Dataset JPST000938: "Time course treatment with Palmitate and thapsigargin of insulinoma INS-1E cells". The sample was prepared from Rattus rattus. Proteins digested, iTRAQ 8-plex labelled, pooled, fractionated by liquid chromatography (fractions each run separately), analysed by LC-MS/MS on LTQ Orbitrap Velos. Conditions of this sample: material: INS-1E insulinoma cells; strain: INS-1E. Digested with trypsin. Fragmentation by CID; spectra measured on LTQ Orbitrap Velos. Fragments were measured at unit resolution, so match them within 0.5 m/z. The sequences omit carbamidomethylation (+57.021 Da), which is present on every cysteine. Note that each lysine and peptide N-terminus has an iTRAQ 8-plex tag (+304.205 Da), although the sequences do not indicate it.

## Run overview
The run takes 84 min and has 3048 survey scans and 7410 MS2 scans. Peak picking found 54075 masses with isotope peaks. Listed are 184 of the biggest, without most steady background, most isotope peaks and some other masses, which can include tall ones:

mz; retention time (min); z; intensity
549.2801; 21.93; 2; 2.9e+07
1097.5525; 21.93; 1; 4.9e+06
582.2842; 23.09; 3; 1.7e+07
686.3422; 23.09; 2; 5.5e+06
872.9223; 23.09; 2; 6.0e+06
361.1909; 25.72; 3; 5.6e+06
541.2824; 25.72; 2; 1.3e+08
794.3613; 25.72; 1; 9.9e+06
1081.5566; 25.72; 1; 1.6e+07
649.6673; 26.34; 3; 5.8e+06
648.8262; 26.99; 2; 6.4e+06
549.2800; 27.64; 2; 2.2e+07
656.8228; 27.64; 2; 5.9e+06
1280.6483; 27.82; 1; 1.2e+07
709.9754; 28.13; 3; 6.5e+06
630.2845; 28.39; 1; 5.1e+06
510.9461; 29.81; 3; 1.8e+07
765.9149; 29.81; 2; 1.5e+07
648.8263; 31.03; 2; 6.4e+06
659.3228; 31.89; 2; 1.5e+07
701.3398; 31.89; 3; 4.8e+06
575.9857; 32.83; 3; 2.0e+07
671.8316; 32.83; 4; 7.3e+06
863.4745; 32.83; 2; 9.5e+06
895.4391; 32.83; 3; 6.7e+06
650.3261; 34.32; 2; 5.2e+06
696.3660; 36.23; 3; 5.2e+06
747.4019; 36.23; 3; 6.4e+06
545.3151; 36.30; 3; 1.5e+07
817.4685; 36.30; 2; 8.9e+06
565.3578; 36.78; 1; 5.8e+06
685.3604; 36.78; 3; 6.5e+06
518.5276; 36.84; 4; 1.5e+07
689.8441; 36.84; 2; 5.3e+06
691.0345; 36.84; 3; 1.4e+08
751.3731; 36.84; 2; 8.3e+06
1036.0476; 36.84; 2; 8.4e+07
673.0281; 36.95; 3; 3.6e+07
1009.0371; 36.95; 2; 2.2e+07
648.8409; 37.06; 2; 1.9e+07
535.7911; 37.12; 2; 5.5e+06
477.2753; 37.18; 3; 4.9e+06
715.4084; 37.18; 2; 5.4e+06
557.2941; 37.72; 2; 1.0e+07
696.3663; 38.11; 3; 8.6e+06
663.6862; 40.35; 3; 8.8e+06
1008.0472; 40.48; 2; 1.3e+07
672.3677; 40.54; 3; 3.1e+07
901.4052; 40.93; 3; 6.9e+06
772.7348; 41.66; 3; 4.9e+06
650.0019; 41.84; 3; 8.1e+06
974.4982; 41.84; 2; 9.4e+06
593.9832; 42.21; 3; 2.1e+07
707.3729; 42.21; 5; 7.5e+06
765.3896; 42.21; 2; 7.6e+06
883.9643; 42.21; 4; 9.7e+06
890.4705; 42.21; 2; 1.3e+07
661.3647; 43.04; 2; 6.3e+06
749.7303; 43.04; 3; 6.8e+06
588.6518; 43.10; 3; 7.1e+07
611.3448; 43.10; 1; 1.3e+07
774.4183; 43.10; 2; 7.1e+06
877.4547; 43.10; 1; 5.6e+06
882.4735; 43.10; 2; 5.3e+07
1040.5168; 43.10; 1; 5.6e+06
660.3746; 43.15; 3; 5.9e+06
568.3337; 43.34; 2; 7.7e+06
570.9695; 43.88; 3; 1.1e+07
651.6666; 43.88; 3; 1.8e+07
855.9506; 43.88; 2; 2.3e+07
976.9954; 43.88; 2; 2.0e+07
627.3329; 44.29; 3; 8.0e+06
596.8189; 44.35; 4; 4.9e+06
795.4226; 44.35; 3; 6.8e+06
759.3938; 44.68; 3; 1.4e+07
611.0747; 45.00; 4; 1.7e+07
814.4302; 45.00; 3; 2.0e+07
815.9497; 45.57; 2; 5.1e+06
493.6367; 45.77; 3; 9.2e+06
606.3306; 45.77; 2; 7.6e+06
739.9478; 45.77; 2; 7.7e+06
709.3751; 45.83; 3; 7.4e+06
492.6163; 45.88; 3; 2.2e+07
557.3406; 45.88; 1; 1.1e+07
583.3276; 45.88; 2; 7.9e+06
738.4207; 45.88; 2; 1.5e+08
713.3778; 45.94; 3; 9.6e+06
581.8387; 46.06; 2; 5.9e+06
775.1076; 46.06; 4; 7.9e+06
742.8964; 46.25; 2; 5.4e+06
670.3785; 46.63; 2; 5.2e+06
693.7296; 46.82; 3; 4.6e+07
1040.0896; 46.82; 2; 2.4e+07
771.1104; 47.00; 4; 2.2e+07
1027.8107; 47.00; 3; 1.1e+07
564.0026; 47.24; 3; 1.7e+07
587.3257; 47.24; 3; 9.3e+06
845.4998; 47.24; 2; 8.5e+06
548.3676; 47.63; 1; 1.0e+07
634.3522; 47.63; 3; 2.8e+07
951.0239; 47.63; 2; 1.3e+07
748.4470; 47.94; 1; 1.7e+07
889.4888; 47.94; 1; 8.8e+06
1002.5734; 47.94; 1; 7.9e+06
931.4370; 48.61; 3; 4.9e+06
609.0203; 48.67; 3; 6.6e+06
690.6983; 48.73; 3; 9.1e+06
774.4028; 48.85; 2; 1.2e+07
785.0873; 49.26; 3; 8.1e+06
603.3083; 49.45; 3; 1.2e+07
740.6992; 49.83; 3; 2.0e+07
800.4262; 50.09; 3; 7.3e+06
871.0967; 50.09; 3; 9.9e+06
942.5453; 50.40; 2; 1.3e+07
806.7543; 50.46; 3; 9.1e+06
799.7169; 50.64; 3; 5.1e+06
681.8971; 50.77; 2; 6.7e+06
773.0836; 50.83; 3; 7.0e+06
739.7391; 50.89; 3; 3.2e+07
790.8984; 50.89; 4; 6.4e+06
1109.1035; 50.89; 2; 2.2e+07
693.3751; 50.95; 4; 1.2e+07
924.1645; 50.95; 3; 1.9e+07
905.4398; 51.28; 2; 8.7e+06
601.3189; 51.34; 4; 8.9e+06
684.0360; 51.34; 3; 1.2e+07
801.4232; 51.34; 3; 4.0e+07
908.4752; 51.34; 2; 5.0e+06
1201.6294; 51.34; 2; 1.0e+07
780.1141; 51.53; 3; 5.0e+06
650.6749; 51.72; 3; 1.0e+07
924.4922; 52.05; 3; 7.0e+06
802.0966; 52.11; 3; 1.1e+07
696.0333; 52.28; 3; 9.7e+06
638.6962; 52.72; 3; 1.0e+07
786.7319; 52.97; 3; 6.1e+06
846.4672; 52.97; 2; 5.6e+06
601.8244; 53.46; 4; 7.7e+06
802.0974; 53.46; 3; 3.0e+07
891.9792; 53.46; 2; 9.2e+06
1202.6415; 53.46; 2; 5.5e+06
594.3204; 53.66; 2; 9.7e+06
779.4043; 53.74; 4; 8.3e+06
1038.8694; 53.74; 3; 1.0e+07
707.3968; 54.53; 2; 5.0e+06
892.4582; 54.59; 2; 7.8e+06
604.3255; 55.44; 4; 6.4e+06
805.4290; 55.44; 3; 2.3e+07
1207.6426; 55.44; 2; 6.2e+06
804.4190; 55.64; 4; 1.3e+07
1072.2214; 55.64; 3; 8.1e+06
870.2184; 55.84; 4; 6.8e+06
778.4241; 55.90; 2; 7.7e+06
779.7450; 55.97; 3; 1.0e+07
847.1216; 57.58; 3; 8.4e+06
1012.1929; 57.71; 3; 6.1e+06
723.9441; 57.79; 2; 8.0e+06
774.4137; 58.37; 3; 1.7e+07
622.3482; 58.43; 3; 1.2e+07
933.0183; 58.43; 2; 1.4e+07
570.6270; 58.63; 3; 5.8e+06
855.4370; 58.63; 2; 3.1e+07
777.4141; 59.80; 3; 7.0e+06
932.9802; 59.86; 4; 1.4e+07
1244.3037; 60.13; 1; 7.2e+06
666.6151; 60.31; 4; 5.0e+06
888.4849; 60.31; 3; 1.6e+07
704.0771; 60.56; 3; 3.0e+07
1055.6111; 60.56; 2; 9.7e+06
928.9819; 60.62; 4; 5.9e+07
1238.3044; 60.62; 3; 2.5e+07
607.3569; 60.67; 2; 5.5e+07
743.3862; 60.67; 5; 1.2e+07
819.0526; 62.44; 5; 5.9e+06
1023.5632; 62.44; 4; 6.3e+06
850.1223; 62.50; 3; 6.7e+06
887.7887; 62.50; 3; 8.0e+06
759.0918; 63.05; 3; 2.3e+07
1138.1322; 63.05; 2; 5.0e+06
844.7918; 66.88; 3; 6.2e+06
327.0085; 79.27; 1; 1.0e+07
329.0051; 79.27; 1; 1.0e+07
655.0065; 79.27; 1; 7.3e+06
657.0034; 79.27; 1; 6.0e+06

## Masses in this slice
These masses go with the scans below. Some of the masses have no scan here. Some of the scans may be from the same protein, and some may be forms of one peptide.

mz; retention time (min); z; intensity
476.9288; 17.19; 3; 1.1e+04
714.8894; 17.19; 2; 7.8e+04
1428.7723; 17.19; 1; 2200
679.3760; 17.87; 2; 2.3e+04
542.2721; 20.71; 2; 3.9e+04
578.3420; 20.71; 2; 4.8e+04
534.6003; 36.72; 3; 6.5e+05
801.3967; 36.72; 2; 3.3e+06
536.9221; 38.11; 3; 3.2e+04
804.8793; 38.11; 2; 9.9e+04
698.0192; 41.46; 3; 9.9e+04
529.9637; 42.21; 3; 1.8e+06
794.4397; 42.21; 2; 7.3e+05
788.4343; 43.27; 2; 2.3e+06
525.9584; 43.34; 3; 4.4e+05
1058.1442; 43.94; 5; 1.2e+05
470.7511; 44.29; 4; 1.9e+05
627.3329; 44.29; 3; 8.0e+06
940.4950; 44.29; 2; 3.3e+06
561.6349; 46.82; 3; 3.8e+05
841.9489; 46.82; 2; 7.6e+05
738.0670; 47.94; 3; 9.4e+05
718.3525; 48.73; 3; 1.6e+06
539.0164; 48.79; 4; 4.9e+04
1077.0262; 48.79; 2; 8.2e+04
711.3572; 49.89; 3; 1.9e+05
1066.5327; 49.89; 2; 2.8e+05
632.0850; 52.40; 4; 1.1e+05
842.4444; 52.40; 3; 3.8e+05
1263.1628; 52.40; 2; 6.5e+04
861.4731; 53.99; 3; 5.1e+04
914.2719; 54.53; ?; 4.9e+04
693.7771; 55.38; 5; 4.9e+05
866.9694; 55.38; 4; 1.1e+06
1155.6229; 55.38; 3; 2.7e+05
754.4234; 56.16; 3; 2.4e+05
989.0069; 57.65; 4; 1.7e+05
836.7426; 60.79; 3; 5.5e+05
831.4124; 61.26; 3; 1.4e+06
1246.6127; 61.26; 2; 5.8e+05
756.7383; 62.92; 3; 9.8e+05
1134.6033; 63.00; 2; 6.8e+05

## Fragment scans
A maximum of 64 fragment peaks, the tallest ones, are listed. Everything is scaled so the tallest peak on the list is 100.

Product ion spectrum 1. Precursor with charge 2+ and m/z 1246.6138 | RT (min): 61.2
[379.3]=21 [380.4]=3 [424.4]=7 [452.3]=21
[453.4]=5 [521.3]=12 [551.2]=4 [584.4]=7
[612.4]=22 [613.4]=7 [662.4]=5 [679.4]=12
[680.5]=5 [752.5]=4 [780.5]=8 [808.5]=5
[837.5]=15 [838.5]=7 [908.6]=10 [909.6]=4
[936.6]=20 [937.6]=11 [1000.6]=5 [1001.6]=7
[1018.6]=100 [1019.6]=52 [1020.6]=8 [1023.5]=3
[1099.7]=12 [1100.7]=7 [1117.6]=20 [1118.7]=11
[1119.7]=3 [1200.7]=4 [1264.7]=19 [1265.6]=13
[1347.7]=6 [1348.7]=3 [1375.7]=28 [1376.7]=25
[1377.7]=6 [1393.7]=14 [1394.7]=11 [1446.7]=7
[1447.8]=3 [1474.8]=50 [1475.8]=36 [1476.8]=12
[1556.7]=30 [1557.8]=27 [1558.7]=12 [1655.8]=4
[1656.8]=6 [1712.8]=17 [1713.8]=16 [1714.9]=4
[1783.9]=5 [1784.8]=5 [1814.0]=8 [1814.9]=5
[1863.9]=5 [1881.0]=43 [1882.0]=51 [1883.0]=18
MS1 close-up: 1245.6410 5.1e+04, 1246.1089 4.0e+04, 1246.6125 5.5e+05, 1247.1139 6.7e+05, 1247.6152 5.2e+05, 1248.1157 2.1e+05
Peptide call: FCPAGVYEFVPLEQGDGFR, probability 99%
Peaks accounted for:
379.3,y3
551.2,y5
679.4,y6
808.5,y7
1018.6,y9
1117.6,y10
1264.7,y11
1393.7,y12
1556.7,y13
1655.8,y14
1712.8,y15
1783.9,y16
1881.0,y17
452.3,b1
612.4,b2
780.5,b4
837.5,b5
936.6,b6
1099.7,b7
1375.7,b9
1474.8,b10
1814.0,b13
662.4,y6-NH3
1000.6,y9-H2O
1001.6,y9-NH3
1863.9,y17-NH3
424.4,a1
584.4,a2
752.5,a4
908.6,a6
1200.7,a8
1347.7,a9
1446.7,a10
380.4,y3 M+1
453.4,b1 M+1
613.4,b2 M+1
680.5,y6 M+1
838.5,b5 M+1
937.6,b6 M+1
1019.6,y9 M+1
1100.7,b7 M+1
1118.7,y10 M+1
1265.6,y11 M+1
1394.7,y12 M+1
1475.8,b10 M+1
1557.8,y13 M+1
1713.8,y15 M+1
1784.8,y16 M+1
1814.9,b13 M+1
1882.0,y17 M+1

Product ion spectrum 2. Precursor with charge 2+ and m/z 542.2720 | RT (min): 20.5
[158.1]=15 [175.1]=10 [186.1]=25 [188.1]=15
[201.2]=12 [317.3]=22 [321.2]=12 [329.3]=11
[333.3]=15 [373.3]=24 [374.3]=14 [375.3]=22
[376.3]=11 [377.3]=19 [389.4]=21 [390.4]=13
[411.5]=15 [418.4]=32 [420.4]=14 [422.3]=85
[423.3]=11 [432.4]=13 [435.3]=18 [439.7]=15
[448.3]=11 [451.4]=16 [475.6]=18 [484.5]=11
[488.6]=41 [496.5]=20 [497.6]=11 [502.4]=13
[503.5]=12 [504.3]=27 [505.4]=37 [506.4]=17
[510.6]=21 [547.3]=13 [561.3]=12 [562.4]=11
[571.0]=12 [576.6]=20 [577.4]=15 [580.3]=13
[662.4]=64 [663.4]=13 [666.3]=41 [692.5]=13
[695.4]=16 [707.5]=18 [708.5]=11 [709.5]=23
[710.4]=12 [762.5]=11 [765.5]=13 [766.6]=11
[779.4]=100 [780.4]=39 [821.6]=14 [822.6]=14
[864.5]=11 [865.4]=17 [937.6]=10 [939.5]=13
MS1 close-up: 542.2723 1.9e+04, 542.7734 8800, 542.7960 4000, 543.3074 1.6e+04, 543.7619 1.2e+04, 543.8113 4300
Peptide call: unassigned

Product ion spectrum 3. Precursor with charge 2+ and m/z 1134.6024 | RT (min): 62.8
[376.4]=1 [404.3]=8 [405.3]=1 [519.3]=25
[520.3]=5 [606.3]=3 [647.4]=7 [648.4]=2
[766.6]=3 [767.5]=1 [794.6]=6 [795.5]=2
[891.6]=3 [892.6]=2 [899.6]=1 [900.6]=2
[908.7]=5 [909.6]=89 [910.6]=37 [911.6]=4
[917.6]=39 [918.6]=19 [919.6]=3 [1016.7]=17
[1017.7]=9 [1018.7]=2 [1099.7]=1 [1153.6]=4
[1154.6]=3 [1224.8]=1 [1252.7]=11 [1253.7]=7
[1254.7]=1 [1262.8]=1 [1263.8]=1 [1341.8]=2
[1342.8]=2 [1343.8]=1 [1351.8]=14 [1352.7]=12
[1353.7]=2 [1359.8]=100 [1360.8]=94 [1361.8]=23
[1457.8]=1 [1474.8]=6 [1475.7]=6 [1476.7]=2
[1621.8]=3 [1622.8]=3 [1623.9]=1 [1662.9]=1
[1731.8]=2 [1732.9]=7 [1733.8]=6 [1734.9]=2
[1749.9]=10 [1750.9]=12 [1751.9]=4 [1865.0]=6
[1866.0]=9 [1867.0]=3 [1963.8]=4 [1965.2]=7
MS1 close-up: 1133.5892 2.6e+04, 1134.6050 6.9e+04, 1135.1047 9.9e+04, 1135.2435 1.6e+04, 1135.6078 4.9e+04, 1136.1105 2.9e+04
Peptide call: VDQFDPFVVPTISAICR, probability 98%
Peaks accounted for:
606.3,y5
917.6,y8
1016.7,y9
1359.8,y12
1474.8,y13
1621.8,y14
1865.0,y16
404.3,b1
647.4,b3
794.6,b4
909.6,b5
1153.6,b7
1252.7,b8
1351.8,b9
1662.9,b12
1341.8,y12-H2O
891.6,b5-H2O
376.4,a1
766.6,a4
519.3,y4 or b2
1749.9,y15 or b13
405.3,b1 M+1
648.4,b3 M+1
795.5,b4 M+1
910.6,b5 M+1
918.6,y8 M+1
1017.7,y9 M+1
1154.6,b7 M+1
1253.7,b8 M+1
1352.7,b9 M+1
1360.8,y12 M+1
1475.7,y13 M+1
1622.8,y14 M+1
1866.0,y16 M+1

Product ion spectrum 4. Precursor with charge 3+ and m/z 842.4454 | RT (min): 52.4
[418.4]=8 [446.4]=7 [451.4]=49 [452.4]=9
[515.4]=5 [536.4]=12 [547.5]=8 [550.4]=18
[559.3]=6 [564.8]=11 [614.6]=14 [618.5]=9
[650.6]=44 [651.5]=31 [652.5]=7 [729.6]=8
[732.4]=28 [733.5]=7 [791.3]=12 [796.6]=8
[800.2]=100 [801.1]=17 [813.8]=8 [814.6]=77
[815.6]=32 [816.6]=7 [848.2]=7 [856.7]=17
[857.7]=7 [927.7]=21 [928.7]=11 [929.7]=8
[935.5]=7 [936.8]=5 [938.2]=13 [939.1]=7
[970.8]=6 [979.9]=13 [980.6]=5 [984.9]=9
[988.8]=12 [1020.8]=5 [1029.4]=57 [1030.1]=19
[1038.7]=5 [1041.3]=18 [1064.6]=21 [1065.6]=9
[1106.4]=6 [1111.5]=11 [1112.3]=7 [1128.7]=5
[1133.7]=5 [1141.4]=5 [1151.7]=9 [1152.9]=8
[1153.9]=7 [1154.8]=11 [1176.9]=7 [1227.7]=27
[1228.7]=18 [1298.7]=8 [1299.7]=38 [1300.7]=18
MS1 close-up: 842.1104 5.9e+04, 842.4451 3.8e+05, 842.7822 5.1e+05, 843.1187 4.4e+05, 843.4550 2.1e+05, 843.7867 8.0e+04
Peptide call: LEASETESFGNEIYTVK, probability 99%
Peaks accounted for:
451.4,y1
550.4,y2
651.5,y3
814.6,y4
927.7,y5
1227.7,y8
614.6,y8²⁺
418.4,b1
547.5,b2
618.5,b3
935.5,b6
1064.6,b7
1151.7,b8
1298.7,b9
800.2,b12²⁺
856.7,b13²⁺
938.2,b14²⁺
988.8,b15²⁺
796.6,y4-H2O
1038.7,y6-H2O
1133.7,b8-H2O
1029.4,b16-H2O²⁺
452.4,y1 M+1
652.5,y3 M+1
815.6,y4 M+1
928.7,y5 M+1
1065.6,b7 M+1
1228.7,y8 M+1

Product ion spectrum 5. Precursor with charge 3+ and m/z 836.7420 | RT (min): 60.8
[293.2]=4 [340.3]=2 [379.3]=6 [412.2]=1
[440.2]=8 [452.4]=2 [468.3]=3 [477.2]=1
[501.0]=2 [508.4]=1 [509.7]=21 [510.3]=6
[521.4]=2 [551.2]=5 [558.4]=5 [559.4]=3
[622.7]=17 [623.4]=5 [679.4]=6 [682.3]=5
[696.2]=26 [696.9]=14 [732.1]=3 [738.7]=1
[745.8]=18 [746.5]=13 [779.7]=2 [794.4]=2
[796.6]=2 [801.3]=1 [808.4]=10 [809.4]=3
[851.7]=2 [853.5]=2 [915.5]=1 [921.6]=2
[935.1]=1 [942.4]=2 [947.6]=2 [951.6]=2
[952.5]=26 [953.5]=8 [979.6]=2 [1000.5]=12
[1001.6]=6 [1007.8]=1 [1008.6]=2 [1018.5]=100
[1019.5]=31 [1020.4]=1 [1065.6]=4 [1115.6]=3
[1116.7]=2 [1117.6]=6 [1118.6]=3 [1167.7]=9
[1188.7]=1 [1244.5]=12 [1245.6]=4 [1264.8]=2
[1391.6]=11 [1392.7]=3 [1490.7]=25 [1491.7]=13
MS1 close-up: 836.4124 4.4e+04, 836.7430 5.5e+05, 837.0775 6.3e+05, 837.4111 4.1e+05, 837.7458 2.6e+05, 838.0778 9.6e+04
Against scan 1, the neutral mass is about 15.99 Da heavier. Shared peaks include that scan's b1, y3, y5, y6, y7, y9 and y10. Shifted by that mass: scan 1's b6 to 952.5, b7 to 1115.6, b9 to 1391.6, b10 to 1490.7.
Peptide call: FCP[Oxidation]AGVYEFVPLEQGDGFR, probability 70%
Peaks accounted for:
379.3,y3
551.2,y5
679.4,y6
808.4,y7
921.6,y8
1018.5,y9
509.7,y9²⁺
1117.6,y10
452.4,b1
952.5,b6
1115.6,b7
558.4,b7²⁺
1244.5,b8
1391.6,b9
696.2,b9²⁺
1490.7,b10
745.8,b10²⁺
794.4,b11²⁺
979.6,b14²⁺
1065.6,b16²⁺
1167.7,b18²⁺
1000.5,y9-H2O
809.4,y7 M+1
953.5,b6 M+1
1001.6,y9-H2O M+1
1019.5,y9 M+1
1116.7,b7 M+1
1118.6,y10 M+1
1245.6,b8 M+1
1392.7,b9 M+1
1491.7,b10 M+1

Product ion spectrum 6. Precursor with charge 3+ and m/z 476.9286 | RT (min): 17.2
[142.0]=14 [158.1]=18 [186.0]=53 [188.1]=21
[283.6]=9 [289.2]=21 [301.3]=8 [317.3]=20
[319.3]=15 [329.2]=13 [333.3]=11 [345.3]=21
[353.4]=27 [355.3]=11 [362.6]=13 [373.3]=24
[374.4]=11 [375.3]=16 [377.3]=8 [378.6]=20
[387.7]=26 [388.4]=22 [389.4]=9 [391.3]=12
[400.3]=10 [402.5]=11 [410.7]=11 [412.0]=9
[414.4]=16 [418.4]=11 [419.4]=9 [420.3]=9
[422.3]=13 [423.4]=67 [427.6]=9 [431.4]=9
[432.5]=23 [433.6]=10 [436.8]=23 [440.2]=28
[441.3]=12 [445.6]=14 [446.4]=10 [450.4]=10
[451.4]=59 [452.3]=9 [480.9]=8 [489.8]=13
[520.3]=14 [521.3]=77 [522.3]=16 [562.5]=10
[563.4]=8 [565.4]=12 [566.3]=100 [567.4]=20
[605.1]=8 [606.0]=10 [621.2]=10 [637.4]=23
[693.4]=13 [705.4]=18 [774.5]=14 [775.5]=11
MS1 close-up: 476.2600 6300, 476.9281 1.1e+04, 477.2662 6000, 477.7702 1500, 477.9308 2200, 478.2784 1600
Peptide call: TDPSSADK, probability 95%
Peaks accounted for:
451.4,y1
566.3,y2
637.4,y3
521.3,b2
705.4,b4
353.4,b4²⁺
432.5,b6²⁺
489.8,b7²⁺
423.4,b6-H2O²⁺
452.3,y1 M+1
522.3,b2 M+1
567.4,y2 M+1

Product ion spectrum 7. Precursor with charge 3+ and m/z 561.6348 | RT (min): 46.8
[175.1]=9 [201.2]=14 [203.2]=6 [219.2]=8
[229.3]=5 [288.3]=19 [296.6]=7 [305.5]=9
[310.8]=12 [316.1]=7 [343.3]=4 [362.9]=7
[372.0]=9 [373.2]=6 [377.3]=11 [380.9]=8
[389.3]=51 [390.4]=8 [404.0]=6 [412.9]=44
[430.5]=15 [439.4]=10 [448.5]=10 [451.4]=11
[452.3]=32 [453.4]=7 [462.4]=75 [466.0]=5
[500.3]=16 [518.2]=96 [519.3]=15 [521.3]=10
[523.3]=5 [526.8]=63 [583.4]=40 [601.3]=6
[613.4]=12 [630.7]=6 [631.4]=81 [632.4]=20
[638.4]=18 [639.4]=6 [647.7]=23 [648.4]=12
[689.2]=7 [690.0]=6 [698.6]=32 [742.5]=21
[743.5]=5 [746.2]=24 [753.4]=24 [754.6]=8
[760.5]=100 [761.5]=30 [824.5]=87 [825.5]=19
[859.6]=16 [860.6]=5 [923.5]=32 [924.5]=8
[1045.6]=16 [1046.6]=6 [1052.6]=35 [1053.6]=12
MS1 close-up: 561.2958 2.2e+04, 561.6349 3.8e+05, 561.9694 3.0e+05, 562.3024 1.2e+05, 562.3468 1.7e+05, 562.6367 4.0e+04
Peptide call: M[Oxidation]SVDAVEIETLR, probability 99%
Peaks accounted for:
175.1,y1
288.3,y2
389.3,y3
518.2,y4
631.4,y5
760.5,y6
380.9,y6²⁺
859.6,y7
430.5,y7²⁺
466.0,y8²⁺
1045.6,y9
523.3,y9²⁺
452.3,b1
638.4,b3
753.4,b4
377.3,b4²⁺
824.5,b5
412.9,b5²⁺
923.5,b6
462.4,b6²⁺
1052.6,b7
526.8,b7²⁺
583.4,b8²⁺
647.7,b9²⁺
698.6,b10²⁺
500.3,y4-H2O
613.4,y5-H2O
742.5,y6-H2O
372.0,y6-H2O²⁺
521.3,b2-H2O
746.2,b11-H2O²⁺
390.4,y3 M+1
519.3,y4 M+1
632.4,y5 M+1
639.4,b3 M+1
743.5,y6-H2O M+1
761.5,y6 M+1
825.5,b5 M+1
860.6,y7 M+1
924.5,b6 M+1
1046.6,y9 M+1
1053.6,b7 M+1

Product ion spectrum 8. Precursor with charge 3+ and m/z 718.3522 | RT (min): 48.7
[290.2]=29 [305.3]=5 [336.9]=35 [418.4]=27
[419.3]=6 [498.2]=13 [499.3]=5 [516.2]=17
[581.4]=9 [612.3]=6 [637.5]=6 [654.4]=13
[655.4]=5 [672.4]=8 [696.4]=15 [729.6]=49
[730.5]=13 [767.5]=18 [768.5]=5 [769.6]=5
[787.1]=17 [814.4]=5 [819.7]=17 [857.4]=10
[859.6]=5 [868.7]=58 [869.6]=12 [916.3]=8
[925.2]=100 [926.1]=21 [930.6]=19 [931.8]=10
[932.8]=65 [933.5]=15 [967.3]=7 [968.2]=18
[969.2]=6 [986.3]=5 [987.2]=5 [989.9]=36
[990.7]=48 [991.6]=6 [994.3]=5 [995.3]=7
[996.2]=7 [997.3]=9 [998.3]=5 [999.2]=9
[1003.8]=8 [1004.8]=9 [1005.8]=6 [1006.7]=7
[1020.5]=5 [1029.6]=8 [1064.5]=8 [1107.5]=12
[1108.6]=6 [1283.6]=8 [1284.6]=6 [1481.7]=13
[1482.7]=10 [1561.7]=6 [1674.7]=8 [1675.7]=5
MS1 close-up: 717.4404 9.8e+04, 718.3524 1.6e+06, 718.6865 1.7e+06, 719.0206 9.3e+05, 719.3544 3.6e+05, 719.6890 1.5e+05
Peptide call: LYDAYVSYSDRPEDR, probability 99%
Peaks accounted for:
290.2,y2
516.2,y4
672.4,y5
336.9,y5²⁺
612.3,y10²⁺
729.6,y12²⁺
787.1,y13²⁺
868.7,y14²⁺
418.4,b1
581.4,b2
696.4,b3
767.5,b4
930.6,b5
1029.6,b6
1481.7,b10
819.7,b11²⁺
932.8,b13²⁺
989.9,b14²⁺
498.2,y4-H2O
654.4,y5-H2O
857.4,y7-NH3
1020.5,y8-NH3
1107.5,y9-NH3
768.5,b4 M+1
1108.6,y9-NH3 M+1
1482.7,b10 M+1

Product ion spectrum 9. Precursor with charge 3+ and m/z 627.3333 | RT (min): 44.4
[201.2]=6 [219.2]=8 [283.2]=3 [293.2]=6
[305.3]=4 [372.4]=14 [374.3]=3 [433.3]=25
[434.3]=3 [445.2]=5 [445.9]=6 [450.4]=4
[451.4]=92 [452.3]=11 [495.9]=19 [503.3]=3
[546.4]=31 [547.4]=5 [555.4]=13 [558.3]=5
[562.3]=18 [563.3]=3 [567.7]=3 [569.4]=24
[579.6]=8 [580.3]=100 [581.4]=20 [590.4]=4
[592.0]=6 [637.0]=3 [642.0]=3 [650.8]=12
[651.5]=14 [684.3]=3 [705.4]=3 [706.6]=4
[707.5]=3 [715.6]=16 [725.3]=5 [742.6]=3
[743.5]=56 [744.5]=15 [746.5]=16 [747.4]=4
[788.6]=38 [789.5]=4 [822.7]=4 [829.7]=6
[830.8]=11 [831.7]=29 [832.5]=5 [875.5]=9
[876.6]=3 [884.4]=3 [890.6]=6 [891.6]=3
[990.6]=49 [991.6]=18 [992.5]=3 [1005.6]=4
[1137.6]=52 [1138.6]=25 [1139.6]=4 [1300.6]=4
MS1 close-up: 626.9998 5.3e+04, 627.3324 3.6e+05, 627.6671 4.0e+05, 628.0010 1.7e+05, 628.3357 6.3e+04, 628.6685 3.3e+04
Peptide call: QIAEEDFYEK, probability 99%
Peaks accounted for:
451.4,y1
580.3,y2
743.5,y3
372.4,y3²⁺
890.6,y4
445.9,y4²⁺
1005.6,y5
503.3,y5²⁺
567.7,y6²⁺
433.3,b1
546.4,b2
746.5,b4
875.5,b5
990.6,b6
495.9,b6²⁺
1137.6,b7
569.4,b7²⁺
1300.6,b8
650.8,b8²⁺
562.3,y2-H2O
642.0,b8-H2O²⁺
706.6,b9-H2O²⁺
715.6,b9²⁺ or y9-H2O²⁺
452.3,y1 M+1
547.4,b2 M+1
563.3,y2-H2O M+1
581.4,y2 M+1
744.5,y3 M+1
747.4,b4 M+1
876.6,b5 M+1
891.6,y4 M+1
991.6,b6 M+1
1138.6,b7 M+1

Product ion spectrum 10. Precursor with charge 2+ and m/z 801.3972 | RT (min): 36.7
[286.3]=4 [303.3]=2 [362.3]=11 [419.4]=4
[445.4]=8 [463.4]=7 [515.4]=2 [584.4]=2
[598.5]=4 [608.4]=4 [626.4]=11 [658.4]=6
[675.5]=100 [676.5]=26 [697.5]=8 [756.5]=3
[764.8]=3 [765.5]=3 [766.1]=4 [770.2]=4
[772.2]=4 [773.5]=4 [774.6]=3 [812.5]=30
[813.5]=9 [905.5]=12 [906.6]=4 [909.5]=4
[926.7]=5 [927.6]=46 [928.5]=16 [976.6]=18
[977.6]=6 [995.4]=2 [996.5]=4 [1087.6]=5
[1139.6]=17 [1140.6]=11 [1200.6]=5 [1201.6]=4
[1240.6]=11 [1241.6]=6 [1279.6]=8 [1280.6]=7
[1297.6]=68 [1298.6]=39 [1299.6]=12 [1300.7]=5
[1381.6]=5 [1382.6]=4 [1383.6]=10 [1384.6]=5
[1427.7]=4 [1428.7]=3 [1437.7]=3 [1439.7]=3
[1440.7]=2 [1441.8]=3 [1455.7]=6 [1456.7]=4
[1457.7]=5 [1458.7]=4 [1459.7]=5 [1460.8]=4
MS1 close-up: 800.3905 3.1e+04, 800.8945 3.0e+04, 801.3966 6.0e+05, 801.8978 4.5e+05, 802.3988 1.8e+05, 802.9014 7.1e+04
Peptide call: GTYADDCLVQR, probability 99%
Peaks accounted for:
303.3,y2
515.4,y4
675.5,y5
905.5,y7
976.6,y8
1139.6,y9
1240.6,y10
362.3,b1
463.4,b2
626.4,b3
697.5,b4
812.5,b5
927.6,b6
1087.6,b7
1200.6,b8
1427.7,b10
286.3,y2-NH3
658.4,y5-NH3
445.4,b2-H2O
608.4,b3-H2O
909.5,b6-H2O
598.5,a3
676.5,y5 M+1
813.5,b5 M+1
906.6,y7 M+1
928.5,b6 M+1
977.6,y8 M+1
1140.6,y9 M+1
1201.6,b8 M+1
1241.6,y10 M+1
1428.7,b10 M+1

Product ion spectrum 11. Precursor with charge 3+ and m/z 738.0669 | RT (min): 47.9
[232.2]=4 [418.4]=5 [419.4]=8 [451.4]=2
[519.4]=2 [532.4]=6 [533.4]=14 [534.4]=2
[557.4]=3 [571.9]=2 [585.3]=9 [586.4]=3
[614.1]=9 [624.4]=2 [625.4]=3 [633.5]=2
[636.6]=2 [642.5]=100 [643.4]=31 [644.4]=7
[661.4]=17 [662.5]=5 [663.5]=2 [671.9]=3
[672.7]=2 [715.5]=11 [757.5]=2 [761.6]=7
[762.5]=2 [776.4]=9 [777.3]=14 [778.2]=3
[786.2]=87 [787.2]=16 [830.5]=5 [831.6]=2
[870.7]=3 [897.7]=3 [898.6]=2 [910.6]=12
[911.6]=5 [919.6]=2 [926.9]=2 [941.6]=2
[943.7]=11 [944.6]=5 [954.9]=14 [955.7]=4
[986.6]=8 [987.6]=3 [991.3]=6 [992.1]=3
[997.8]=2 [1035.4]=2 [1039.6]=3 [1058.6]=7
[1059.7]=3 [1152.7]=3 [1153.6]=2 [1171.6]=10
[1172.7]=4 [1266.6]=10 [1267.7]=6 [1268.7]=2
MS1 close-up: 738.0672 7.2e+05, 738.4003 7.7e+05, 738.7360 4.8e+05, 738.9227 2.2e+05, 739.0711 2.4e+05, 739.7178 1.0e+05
Peptide call: NLEPLDREAIDPALEGR, probability 99%
Peaks accounted for:
232.2,y2
642.5,y6
757.5,y7
941.6,y9
614.1,y11²⁺
776.4,y14²⁺
897.7,y16²⁺
419.4,b1
532.4,b2
661.4,b3
986.6,b6
571.9,b7²⁺
636.6,b8²⁺
786.2,b11²⁺
991.3,b15²⁺
625.4,y6-NH3
633.5,a3
643.4,y6 M+1
987.6,b6 M+1

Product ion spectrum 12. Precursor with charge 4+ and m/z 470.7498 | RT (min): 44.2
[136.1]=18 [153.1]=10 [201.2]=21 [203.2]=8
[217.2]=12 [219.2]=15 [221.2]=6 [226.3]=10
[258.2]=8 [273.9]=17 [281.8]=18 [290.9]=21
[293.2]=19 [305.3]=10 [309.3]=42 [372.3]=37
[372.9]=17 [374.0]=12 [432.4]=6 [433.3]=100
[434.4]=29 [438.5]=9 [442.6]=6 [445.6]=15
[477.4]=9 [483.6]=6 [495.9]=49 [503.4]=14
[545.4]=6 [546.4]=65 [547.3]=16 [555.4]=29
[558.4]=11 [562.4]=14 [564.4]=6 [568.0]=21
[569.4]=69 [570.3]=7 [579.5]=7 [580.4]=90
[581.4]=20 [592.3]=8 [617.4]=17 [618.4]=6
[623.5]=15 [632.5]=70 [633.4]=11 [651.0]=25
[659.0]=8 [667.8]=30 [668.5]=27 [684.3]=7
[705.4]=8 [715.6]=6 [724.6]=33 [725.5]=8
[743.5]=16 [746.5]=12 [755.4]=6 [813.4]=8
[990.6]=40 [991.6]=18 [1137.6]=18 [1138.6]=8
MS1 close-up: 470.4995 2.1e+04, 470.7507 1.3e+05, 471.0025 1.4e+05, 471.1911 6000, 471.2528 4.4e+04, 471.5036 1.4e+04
The same neutral mass as scan 9, at another charge and at about the same time. Recurring here: scan 9's b7, b7²⁺, b8²⁺, y2, y3, y3²⁺, y5²⁺ and y6²⁺.
Peptide call: QIAEEDFYEK, probability 99%
Peaks accounted for:
226.3,y1²⁺
580.4,y2
290.9,y2²⁺
743.5,y3
372.3,y3²⁺
503.4,y5²⁺
568.0,y6²⁺
632.5,y7²⁺
667.8,y8²⁺
724.6,y9²⁺
546.4,b2
273.9,b2²⁺
617.4,b3
309.3,b3²⁺
746.5,b4
438.5,b5²⁺
990.6,b6
495.9,b6²⁺
1137.6,b7
569.4,b7²⁺
651.0,b8²⁺
562.4,y2-H2O
623.5,y7-H2O²⁺
433.3,b1 or y1-H2O
136.1,Y immonium
547.3,b2 M+1
581.4,y2 M+1
618.4,b3 M+1
991.6,b6 M+1
1138.6,b7 M+1

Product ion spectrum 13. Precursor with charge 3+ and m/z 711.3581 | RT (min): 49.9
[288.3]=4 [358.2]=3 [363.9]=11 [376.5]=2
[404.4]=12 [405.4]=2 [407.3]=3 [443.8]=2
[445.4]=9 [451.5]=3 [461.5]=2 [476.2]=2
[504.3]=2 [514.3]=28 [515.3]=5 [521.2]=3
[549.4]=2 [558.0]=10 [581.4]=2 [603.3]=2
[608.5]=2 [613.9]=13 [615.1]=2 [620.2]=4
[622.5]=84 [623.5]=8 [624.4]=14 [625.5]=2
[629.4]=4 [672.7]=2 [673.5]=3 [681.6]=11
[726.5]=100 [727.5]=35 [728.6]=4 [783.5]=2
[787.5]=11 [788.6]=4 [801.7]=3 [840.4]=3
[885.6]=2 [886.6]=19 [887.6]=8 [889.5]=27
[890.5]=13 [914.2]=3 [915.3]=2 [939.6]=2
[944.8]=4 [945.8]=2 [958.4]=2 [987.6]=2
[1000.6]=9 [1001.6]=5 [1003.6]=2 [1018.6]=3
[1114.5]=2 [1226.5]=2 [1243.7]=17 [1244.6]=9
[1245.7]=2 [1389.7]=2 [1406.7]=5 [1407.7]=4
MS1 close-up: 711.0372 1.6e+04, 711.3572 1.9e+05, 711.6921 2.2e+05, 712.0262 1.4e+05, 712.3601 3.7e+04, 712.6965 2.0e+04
Peptide call: VGYYVNNEYPDPELR, probability 99%
Peaks accounted for:
288.3,y2
514.3,y4
629.4,y5
726.5,y6
363.9,y6²⁺
889.5,y7
445.4,y7²⁺
1018.6,y8
673.5,y11²⁺
404.4,b1
461.5,b2
624.4,b3
787.5,b4
886.6,b5
1000.6,b6
1243.7,b8
622.5,b8²⁺
1406.7,b9
914.2,b13-H2O²⁺
558.0,b7²⁺ or y9-H2O²⁺
405.4,b1 M+1
515.3,y4 M+1
625.5,b3 M+1
727.5,y6 M+1
788.6,b4 M+1
887.6,b5 M+1
890.5,y7 M+1
1001.6,b6 M+1
1244.6,b8 M+1
1407.7,b9 M+1

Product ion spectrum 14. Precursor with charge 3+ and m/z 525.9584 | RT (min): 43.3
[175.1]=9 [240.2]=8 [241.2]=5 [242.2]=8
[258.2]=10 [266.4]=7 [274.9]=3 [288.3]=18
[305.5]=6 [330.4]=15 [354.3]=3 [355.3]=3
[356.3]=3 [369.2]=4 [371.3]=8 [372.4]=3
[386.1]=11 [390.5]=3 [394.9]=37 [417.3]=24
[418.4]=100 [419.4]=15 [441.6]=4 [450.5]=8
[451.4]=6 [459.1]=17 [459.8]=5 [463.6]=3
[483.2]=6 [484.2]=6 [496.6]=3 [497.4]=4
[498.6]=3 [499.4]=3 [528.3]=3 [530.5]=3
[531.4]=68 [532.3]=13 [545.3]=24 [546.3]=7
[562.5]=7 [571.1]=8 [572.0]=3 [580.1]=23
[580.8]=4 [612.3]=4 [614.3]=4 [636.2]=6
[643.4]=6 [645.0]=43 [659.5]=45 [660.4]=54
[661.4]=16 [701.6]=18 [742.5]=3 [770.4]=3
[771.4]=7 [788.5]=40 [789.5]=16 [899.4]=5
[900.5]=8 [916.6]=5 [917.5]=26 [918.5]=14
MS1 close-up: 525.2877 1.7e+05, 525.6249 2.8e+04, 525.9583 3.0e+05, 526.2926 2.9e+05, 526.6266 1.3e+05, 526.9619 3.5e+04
Peptide call: LLQEQDQELR, probability 99%
Peaks accounted for:
175.1,y1
288.3,y2
417.3,y3
545.3,y4
660.4,y5
788.5,y6
394.9,y6²⁺
917.5,y7
580.1,y9²⁺
418.4,b1
531.4,b2
659.5,b3
916.6,b5
645.0,b8²⁺
701.6,b9²⁺
643.4,y5-NH3
900.5,y7-NH3
390.5,a1
330.4,b3²⁺ or y5²⁺
459.1,b5²⁺ or y7²⁺
419.4,b1 M+1
532.3,b2 M+1
546.3,y4 M+1
661.4,y5 M+1
789.5,y6 M+1
918.5,y7 M+1

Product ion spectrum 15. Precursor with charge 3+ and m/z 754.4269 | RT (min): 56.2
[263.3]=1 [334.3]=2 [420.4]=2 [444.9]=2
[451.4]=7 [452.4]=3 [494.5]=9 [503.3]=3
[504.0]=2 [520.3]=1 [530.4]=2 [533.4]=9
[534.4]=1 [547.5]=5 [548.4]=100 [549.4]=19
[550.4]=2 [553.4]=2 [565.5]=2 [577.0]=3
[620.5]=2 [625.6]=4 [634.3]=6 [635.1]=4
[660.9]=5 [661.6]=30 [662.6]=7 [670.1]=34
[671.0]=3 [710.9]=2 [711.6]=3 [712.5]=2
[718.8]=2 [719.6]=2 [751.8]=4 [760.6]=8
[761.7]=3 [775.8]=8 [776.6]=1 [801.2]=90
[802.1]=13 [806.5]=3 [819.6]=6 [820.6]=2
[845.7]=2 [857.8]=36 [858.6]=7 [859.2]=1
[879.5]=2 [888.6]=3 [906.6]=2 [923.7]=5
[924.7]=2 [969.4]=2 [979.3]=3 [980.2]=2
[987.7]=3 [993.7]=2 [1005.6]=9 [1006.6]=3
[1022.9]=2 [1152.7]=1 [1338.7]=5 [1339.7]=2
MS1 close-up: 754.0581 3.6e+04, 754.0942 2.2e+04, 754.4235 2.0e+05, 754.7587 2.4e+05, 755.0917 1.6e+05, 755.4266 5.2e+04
Peptide call: DISEASVFNAYVLPK, probability 99%
Peaks accounted for:
451.4,y1
548.4,y2
661.6,y3
760.6,y4
923.7,y5
420.4,b1
533.4,b2
1338.7,b10
670.1,b10²⁺
801.2,b12²⁺
857.8,b13²⁺
530.4,y2-H2O
660.9,b10-H2O²⁺
534.4,b2 M+1
549.4,y2 M+1
662.6,y3 M+1
761.7,y4 M+1
924.7,y5 M+1
1339.7,b10 M+1

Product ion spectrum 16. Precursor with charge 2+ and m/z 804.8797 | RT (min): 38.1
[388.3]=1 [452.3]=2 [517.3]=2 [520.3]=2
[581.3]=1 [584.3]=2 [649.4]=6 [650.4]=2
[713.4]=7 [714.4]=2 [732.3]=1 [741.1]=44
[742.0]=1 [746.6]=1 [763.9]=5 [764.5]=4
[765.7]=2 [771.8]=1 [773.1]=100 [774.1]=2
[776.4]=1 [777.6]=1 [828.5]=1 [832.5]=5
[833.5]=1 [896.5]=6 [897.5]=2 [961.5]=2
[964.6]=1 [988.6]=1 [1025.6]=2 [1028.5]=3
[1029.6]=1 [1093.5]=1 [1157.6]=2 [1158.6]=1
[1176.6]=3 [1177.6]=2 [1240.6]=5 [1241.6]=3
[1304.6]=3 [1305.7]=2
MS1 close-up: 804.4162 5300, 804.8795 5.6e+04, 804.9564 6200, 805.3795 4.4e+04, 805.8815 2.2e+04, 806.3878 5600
Peptide call: M[Oxidation]ESIDEYM[Oxidation]VR, probability 90%
Peaks accounted for:
584.3,y4
713.4,y5
1028.5,y8
1157.6,y9
896.5,b5
1025.6,b6
764.5,b4-NH3
714.4,y5 M+1
765.7,b4-NH3 M+1
897.5,b5 M+1
1029.6,y8 M+1
1158.6,y9 M+1

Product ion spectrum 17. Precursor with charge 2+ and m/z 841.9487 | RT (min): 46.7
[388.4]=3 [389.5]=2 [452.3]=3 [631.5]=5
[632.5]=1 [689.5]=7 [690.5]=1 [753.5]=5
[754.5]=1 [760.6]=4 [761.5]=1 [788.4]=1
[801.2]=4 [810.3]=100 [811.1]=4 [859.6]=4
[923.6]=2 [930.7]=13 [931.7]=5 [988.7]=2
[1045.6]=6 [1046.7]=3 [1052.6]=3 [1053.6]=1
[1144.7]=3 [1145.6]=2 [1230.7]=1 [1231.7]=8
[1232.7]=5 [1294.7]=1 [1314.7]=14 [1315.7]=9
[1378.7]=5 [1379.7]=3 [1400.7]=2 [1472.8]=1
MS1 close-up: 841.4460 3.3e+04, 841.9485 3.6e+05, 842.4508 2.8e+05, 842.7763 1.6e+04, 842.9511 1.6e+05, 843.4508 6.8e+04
The same neutral mass as scan 7, at another charge and at about the same time. The peaks in common include scan 7's b1, b4, b6, b7, y5, y6, y7 and y9.
Peptide call: M[Oxidation]SVDAVEIETLR, probability 99%
Peaks accounted for:
631.5,y5
760.6,y6
859.6,y7
930.7,y8
1045.6,y9
1144.7,y10
1231.7,y11
452.3,b1
753.5,b4
923.6,b6
1052.6,b7
1294.7,b9
632.5,y5 M+1
754.5,b4 M+1
761.5,y6 M+1
931.7,y8 M+1
1046.7,y9 M+1
1053.6,b7 M+1
1145.6,y10 M+1
1232.7,y11 M+1

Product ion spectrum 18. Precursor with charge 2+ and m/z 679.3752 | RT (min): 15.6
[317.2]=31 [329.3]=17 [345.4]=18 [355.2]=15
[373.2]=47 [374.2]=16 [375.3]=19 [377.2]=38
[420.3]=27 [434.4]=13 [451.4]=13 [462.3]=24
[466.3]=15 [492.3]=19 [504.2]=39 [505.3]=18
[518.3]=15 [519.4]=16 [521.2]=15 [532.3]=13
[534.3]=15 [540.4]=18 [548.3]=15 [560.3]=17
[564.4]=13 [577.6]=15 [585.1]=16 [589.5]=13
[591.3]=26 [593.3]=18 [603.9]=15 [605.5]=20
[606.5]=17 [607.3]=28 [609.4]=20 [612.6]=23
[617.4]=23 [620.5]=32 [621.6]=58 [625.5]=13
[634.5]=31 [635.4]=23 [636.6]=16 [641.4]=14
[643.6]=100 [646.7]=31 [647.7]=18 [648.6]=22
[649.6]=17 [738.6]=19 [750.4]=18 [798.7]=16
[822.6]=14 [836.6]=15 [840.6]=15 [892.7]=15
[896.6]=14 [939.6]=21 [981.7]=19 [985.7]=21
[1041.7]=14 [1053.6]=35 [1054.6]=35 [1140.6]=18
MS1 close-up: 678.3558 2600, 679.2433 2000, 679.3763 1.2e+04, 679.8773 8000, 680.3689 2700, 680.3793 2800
Peptide call: no confident match

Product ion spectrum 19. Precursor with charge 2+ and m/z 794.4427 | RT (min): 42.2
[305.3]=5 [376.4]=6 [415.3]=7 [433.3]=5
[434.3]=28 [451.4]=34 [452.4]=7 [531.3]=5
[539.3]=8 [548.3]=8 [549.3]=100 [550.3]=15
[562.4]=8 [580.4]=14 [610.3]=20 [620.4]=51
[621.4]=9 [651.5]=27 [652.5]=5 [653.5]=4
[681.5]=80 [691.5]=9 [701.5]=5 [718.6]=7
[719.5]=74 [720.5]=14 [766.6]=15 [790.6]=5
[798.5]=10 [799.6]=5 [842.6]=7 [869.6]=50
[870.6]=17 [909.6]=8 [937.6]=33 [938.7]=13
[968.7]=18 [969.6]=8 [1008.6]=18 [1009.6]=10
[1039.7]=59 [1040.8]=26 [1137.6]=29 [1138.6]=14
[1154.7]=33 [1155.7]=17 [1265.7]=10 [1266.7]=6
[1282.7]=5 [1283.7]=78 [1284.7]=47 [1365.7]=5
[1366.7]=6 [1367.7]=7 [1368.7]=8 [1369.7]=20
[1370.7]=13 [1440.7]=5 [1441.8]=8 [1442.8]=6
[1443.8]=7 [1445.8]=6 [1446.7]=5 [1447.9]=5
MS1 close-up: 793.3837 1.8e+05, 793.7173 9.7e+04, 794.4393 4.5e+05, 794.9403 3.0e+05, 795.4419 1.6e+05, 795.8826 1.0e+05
Peptide call: EDAVAFAEK, probability 99%
Peaks accounted for:
451.4,y1
580.4,y2
651.5,y3
798.5,y4
869.6,y5
968.7,y6
1039.7,y7
1154.7,y8
434.3,b1
549.3,b2
620.4,b3
719.5,b4
790.6,b5
937.6,b6
1008.6,b7
1137.6,b8
433.3,y1-H2O
562.4,y2-H2O
531.3,b2-H2O
701.5,b4-H2O
691.5,a4
909.6,a6
452.4,y1 M+1
550.3,b2 M+1
621.4,b3 M+1
652.5,y3 M+1
720.5,b4 M+1
799.6,y4 M+1
870.6,y5 M+1
938.7,b6 M+1
969.6,y6 M+1
1009.6,b7 M+1
1040.8,y7 M+1
1138.6,b8 M+1
1155.7,y8 M+1

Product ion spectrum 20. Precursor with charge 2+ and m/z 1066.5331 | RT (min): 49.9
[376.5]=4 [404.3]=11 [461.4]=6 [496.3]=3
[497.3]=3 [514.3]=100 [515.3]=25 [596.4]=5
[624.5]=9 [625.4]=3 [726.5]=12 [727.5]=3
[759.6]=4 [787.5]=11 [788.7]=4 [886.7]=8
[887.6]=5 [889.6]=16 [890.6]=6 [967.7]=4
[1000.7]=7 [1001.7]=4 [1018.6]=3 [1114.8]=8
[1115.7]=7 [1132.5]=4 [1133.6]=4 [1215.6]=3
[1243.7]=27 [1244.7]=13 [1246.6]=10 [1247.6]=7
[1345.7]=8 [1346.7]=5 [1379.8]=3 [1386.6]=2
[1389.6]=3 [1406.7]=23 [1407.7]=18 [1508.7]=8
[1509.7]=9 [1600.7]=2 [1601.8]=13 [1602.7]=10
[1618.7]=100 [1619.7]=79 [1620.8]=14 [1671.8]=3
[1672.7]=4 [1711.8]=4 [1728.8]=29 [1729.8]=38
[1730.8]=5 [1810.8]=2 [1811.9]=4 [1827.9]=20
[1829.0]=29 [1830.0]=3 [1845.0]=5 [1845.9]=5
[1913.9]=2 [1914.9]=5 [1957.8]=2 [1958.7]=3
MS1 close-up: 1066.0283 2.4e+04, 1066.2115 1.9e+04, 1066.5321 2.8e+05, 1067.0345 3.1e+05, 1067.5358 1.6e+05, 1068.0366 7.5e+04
Same neutral mass as scan 13, at another charge and at about the same time. Shared peaks include that scan's b5, b6, b8, b9, y4, y6, y7 and y8.
Peptide call: VGYYVNNEYPDPELR, probability 99%
Peaks accounted for:
514.3,y4
726.5,y6
889.6,y7
1018.6,y8
1132.5,y9
1246.6,y10
1345.7,y11
1508.7,y12
1671.8,y13
1728.8,y14
404.3,b1
461.4,b2
624.5,b3
787.5,b4
886.7,b5
1000.7,b6
1243.7,b8
1406.7,b9
1618.7,b11
1845.0,b13
496.3,y4-H2O
1711.8,y14-NH3
1389.6,b9-NH3
1600.7,b11-H2O
1601.8,b11-NH3
1827.9,b13-NH3
376.5,a1
596.4,a3
759.6,a4
1215.6,a8
515.3,y4 M+1
625.4,b3 M+1
727.5,y6 M+1
788.7,b4 M+1
887.6,b5 M+1
890.6,y7 M+1
1001.7,b6 M+1
1244.7,b8 M+1
1247.6,y10 M+1
1346.7,y11 M+1
1407.7,b9 M+1
1509.7,y12 M+1
1602.7,b11-NH3 M+1
1619.7,b11 M+1
1729.8,y14 M+1
1845.9,b13 M+1

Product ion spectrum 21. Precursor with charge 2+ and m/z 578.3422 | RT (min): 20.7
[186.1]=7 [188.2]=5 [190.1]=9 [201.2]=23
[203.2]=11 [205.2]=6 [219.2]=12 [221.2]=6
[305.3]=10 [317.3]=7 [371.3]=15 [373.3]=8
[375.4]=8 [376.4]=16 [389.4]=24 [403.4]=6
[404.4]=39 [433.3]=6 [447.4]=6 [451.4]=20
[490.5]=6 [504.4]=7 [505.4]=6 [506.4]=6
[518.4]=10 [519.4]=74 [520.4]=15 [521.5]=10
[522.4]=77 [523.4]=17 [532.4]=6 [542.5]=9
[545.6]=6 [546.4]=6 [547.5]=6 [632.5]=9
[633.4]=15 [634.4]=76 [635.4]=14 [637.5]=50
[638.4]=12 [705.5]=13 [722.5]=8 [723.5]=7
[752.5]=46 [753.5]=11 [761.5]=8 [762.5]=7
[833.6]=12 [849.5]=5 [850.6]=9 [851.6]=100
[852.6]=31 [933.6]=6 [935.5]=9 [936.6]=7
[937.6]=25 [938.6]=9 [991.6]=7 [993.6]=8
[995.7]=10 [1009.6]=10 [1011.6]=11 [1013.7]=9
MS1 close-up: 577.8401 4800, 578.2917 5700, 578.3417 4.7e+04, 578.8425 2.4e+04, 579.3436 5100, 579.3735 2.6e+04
Peptide call: no confident match

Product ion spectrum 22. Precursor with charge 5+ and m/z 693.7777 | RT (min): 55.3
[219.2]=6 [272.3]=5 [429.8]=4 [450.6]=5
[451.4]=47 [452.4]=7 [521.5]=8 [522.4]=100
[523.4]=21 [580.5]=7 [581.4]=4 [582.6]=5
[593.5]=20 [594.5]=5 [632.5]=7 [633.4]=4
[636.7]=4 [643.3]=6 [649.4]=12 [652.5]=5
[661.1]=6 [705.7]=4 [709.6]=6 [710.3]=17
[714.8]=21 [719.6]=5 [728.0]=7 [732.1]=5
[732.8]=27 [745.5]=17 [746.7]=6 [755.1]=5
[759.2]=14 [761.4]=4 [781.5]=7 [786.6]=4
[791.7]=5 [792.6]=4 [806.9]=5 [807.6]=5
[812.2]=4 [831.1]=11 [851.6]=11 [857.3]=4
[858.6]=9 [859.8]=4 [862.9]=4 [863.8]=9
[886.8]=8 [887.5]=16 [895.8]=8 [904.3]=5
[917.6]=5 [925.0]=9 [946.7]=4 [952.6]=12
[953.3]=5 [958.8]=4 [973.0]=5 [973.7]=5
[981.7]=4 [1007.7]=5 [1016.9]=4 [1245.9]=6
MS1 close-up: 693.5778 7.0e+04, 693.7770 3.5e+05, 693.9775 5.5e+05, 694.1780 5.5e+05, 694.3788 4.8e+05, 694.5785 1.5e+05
Peptide call: LVDIICDKM[Dioxidation]SESLETDPAITAAK, probability 85%
Peaks accounted for:
451.4,y1
522.4,y2
593.5,y3
807.6,y5
661.1,y10²⁺
632.5,b3
745.5,b4
858.6,b5
1245.9,b16²⁺
452.4,y1 M+1
523.4,y2 M+1
594.5,y3 M+1
859.8,b5 M+1

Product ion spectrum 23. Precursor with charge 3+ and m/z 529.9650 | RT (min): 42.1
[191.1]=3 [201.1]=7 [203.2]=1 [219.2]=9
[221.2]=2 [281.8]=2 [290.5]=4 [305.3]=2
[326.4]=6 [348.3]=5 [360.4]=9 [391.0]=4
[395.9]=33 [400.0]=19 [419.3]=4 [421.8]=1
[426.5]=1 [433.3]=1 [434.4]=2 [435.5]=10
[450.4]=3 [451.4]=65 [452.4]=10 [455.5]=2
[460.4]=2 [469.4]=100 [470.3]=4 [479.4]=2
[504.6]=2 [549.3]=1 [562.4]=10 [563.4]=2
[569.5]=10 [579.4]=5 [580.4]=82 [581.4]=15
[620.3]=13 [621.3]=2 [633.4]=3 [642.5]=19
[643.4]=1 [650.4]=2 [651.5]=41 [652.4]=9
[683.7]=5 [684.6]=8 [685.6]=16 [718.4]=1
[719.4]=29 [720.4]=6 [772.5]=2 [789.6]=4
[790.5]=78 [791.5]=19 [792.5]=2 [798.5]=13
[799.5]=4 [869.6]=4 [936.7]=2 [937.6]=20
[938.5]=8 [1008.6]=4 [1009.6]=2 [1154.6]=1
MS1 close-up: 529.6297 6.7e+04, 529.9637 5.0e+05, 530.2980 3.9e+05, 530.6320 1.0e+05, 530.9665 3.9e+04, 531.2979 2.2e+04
The same neutral mass as scan 19, at another charge and at about the same time. Shared peaks include scan 19's b5, b6, b7, y1, y2, y3, y4 and y5.
Peptide call: EDAVAFAEK, probability 99%
Peaks accounted for:
451.4,y1
580.4,y2
651.5,y3
326.4,y3²⁺
798.5,y4
400.0,y4²⁺
869.6,y5
435.5,y5²⁺
549.3,b2
620.3,b3
719.4,b4
360.4,b4²⁺
790.5,b5
395.9,b5²⁺
937.6,b6
469.4,b6²⁺
1008.6,b7
569.5,b8²⁺
562.4,y2-H2O
633.4,y3-H2O
772.5,b5-H2O
460.4,b6-H2O²⁺
452.4,y1 M+1
563.4,y2-H2O M+1
581.4,y2 M+1
621.3,b3 M+1
652.4,y3 M+1
720.4,b4 M+1
791.5,b5 M+1
799.5,y4 M+1
938.5,b6 M+1
1009.6,b7 M+1

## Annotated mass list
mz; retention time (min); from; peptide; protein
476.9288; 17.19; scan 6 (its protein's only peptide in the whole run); TDPSSADK; Grpel1 (rests on one peptide)
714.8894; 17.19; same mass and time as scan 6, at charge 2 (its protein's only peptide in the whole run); TDPSSADK; Grpel1 (rests on one peptide)
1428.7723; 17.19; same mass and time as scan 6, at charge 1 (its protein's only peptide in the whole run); TDPSSADK; Grpel1 (rests on one peptide)
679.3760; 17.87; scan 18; unknown; -
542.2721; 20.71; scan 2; unknown; -
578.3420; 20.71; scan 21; unknown; -
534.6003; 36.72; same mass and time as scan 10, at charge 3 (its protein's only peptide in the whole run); GTYADDCLVQR; Fcf1 (rests on one peptide)
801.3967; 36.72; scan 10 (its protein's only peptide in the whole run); GTYADDCLVQR; Fcf1 (rests on one peptide)
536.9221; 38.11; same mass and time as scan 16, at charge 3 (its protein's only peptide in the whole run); M[Oxidation]ESIDEYM[Oxidation]VR; Nusap1 (rests on one peptide)
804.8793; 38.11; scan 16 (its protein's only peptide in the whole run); M[Oxidation]ESIDEYM[Oxidation]VR; Nusap1 (rests on one peptide)
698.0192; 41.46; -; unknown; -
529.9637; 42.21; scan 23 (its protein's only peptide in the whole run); EDAVAFAEK; Ndufs4 (rests on one peptide)
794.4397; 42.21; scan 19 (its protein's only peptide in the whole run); EDAVAFAEK; Ndufs4 (rests on one peptide)
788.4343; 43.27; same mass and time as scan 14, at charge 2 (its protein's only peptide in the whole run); LLQEQDQELR; Prc1 (rests on one peptide)
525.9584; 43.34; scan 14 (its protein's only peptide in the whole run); LLQEQDQELR; Prc1 (rests on one peptide)
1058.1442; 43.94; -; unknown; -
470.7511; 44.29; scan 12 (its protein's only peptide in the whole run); QIAEEDFYEK; Mcm7 (rests on one peptide)
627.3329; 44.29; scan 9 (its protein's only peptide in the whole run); QIAEEDFYEK; Mcm7 (rests on one peptide)
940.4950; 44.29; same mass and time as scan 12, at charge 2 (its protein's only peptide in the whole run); QIAEEDFYEK; Mcm7 (rests on one peptide)
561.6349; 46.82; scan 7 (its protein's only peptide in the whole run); M[Oxidation]SVDAVEIETLR; Gtf2i (rests on one peptide)
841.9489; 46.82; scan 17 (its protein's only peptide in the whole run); M[Oxidation]SVDAVEIETLR; Gtf2i (rests on one peptide)
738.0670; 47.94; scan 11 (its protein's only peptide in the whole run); NLEPLDREAIDPALEGR; Cdhr2 (rests on one peptide)
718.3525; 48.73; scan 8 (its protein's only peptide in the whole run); LYDAYVSYSDRPEDR; Sigirr (rests on one peptide)
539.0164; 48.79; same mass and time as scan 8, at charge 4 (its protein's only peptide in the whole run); LYDAYVSYSDRPEDR; Sigirr (rests on one peptide)
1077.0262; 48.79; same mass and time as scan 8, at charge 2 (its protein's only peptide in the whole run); LYDAYVSYSDRPEDR; Sigirr (rests on one peptide)
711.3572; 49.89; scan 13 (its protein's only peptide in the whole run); VGYYVNNEYPDPELR; Asf1b (rests on one peptide)
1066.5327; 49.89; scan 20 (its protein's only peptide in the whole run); VGYYVNNEYPDPELR; Asf1b (rests on one peptide)
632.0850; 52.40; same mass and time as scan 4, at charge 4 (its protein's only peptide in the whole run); LEASETESFGNEIYTVK; Rnmt (rests on one peptide)
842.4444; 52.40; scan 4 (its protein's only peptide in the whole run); LEASETESFGNEIYTVK; Rnmt (rests on one peptide)
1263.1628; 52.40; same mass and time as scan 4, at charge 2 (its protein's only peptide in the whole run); LEASETESFGNEIYTVK; Rnmt (rests on one peptide)
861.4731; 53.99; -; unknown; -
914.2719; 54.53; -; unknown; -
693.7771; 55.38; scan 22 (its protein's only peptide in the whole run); LVDIICDKM[Dioxidation]SESLETDPAITAAK; Rab3c (rests on one peptide)
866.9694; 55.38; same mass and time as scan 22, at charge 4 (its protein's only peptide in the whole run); LVDIICDKM[Dioxidation]SESLETDPAITAAK; Rab3c (rests on one peptide)
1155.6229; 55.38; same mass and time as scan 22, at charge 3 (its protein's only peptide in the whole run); LVDIICDKM[Dioxidation]SESLETDPAITAAK; Rab3c (rests on one peptide)
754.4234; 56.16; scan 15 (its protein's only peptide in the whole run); DISEASVFNAYVLPK; 40S ribosomal protein S26 (A6J2G7) (rests on one peptide)
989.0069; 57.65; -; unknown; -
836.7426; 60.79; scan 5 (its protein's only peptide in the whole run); FCP[Oxidation]AGVYEFVPLEQGDGFR (uncertain); Etfdh, if the peptide is right (rests on one peptide)
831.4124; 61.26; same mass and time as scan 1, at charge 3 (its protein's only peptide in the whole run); FCPAGVYEFVPLEQGDGFR; Etfdh (rests on one peptide)
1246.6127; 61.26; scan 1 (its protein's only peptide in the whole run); FCPAGVYEFVPLEQGDGFR; Etfdh (rests on one peptide)
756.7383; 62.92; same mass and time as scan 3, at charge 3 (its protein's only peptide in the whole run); VDQFDPFVVPTISAICR; Prim1 (rests on one peptide)
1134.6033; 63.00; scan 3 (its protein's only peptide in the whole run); VDQFDPFVVPTISAICR; Prim1 (rests on one peptide)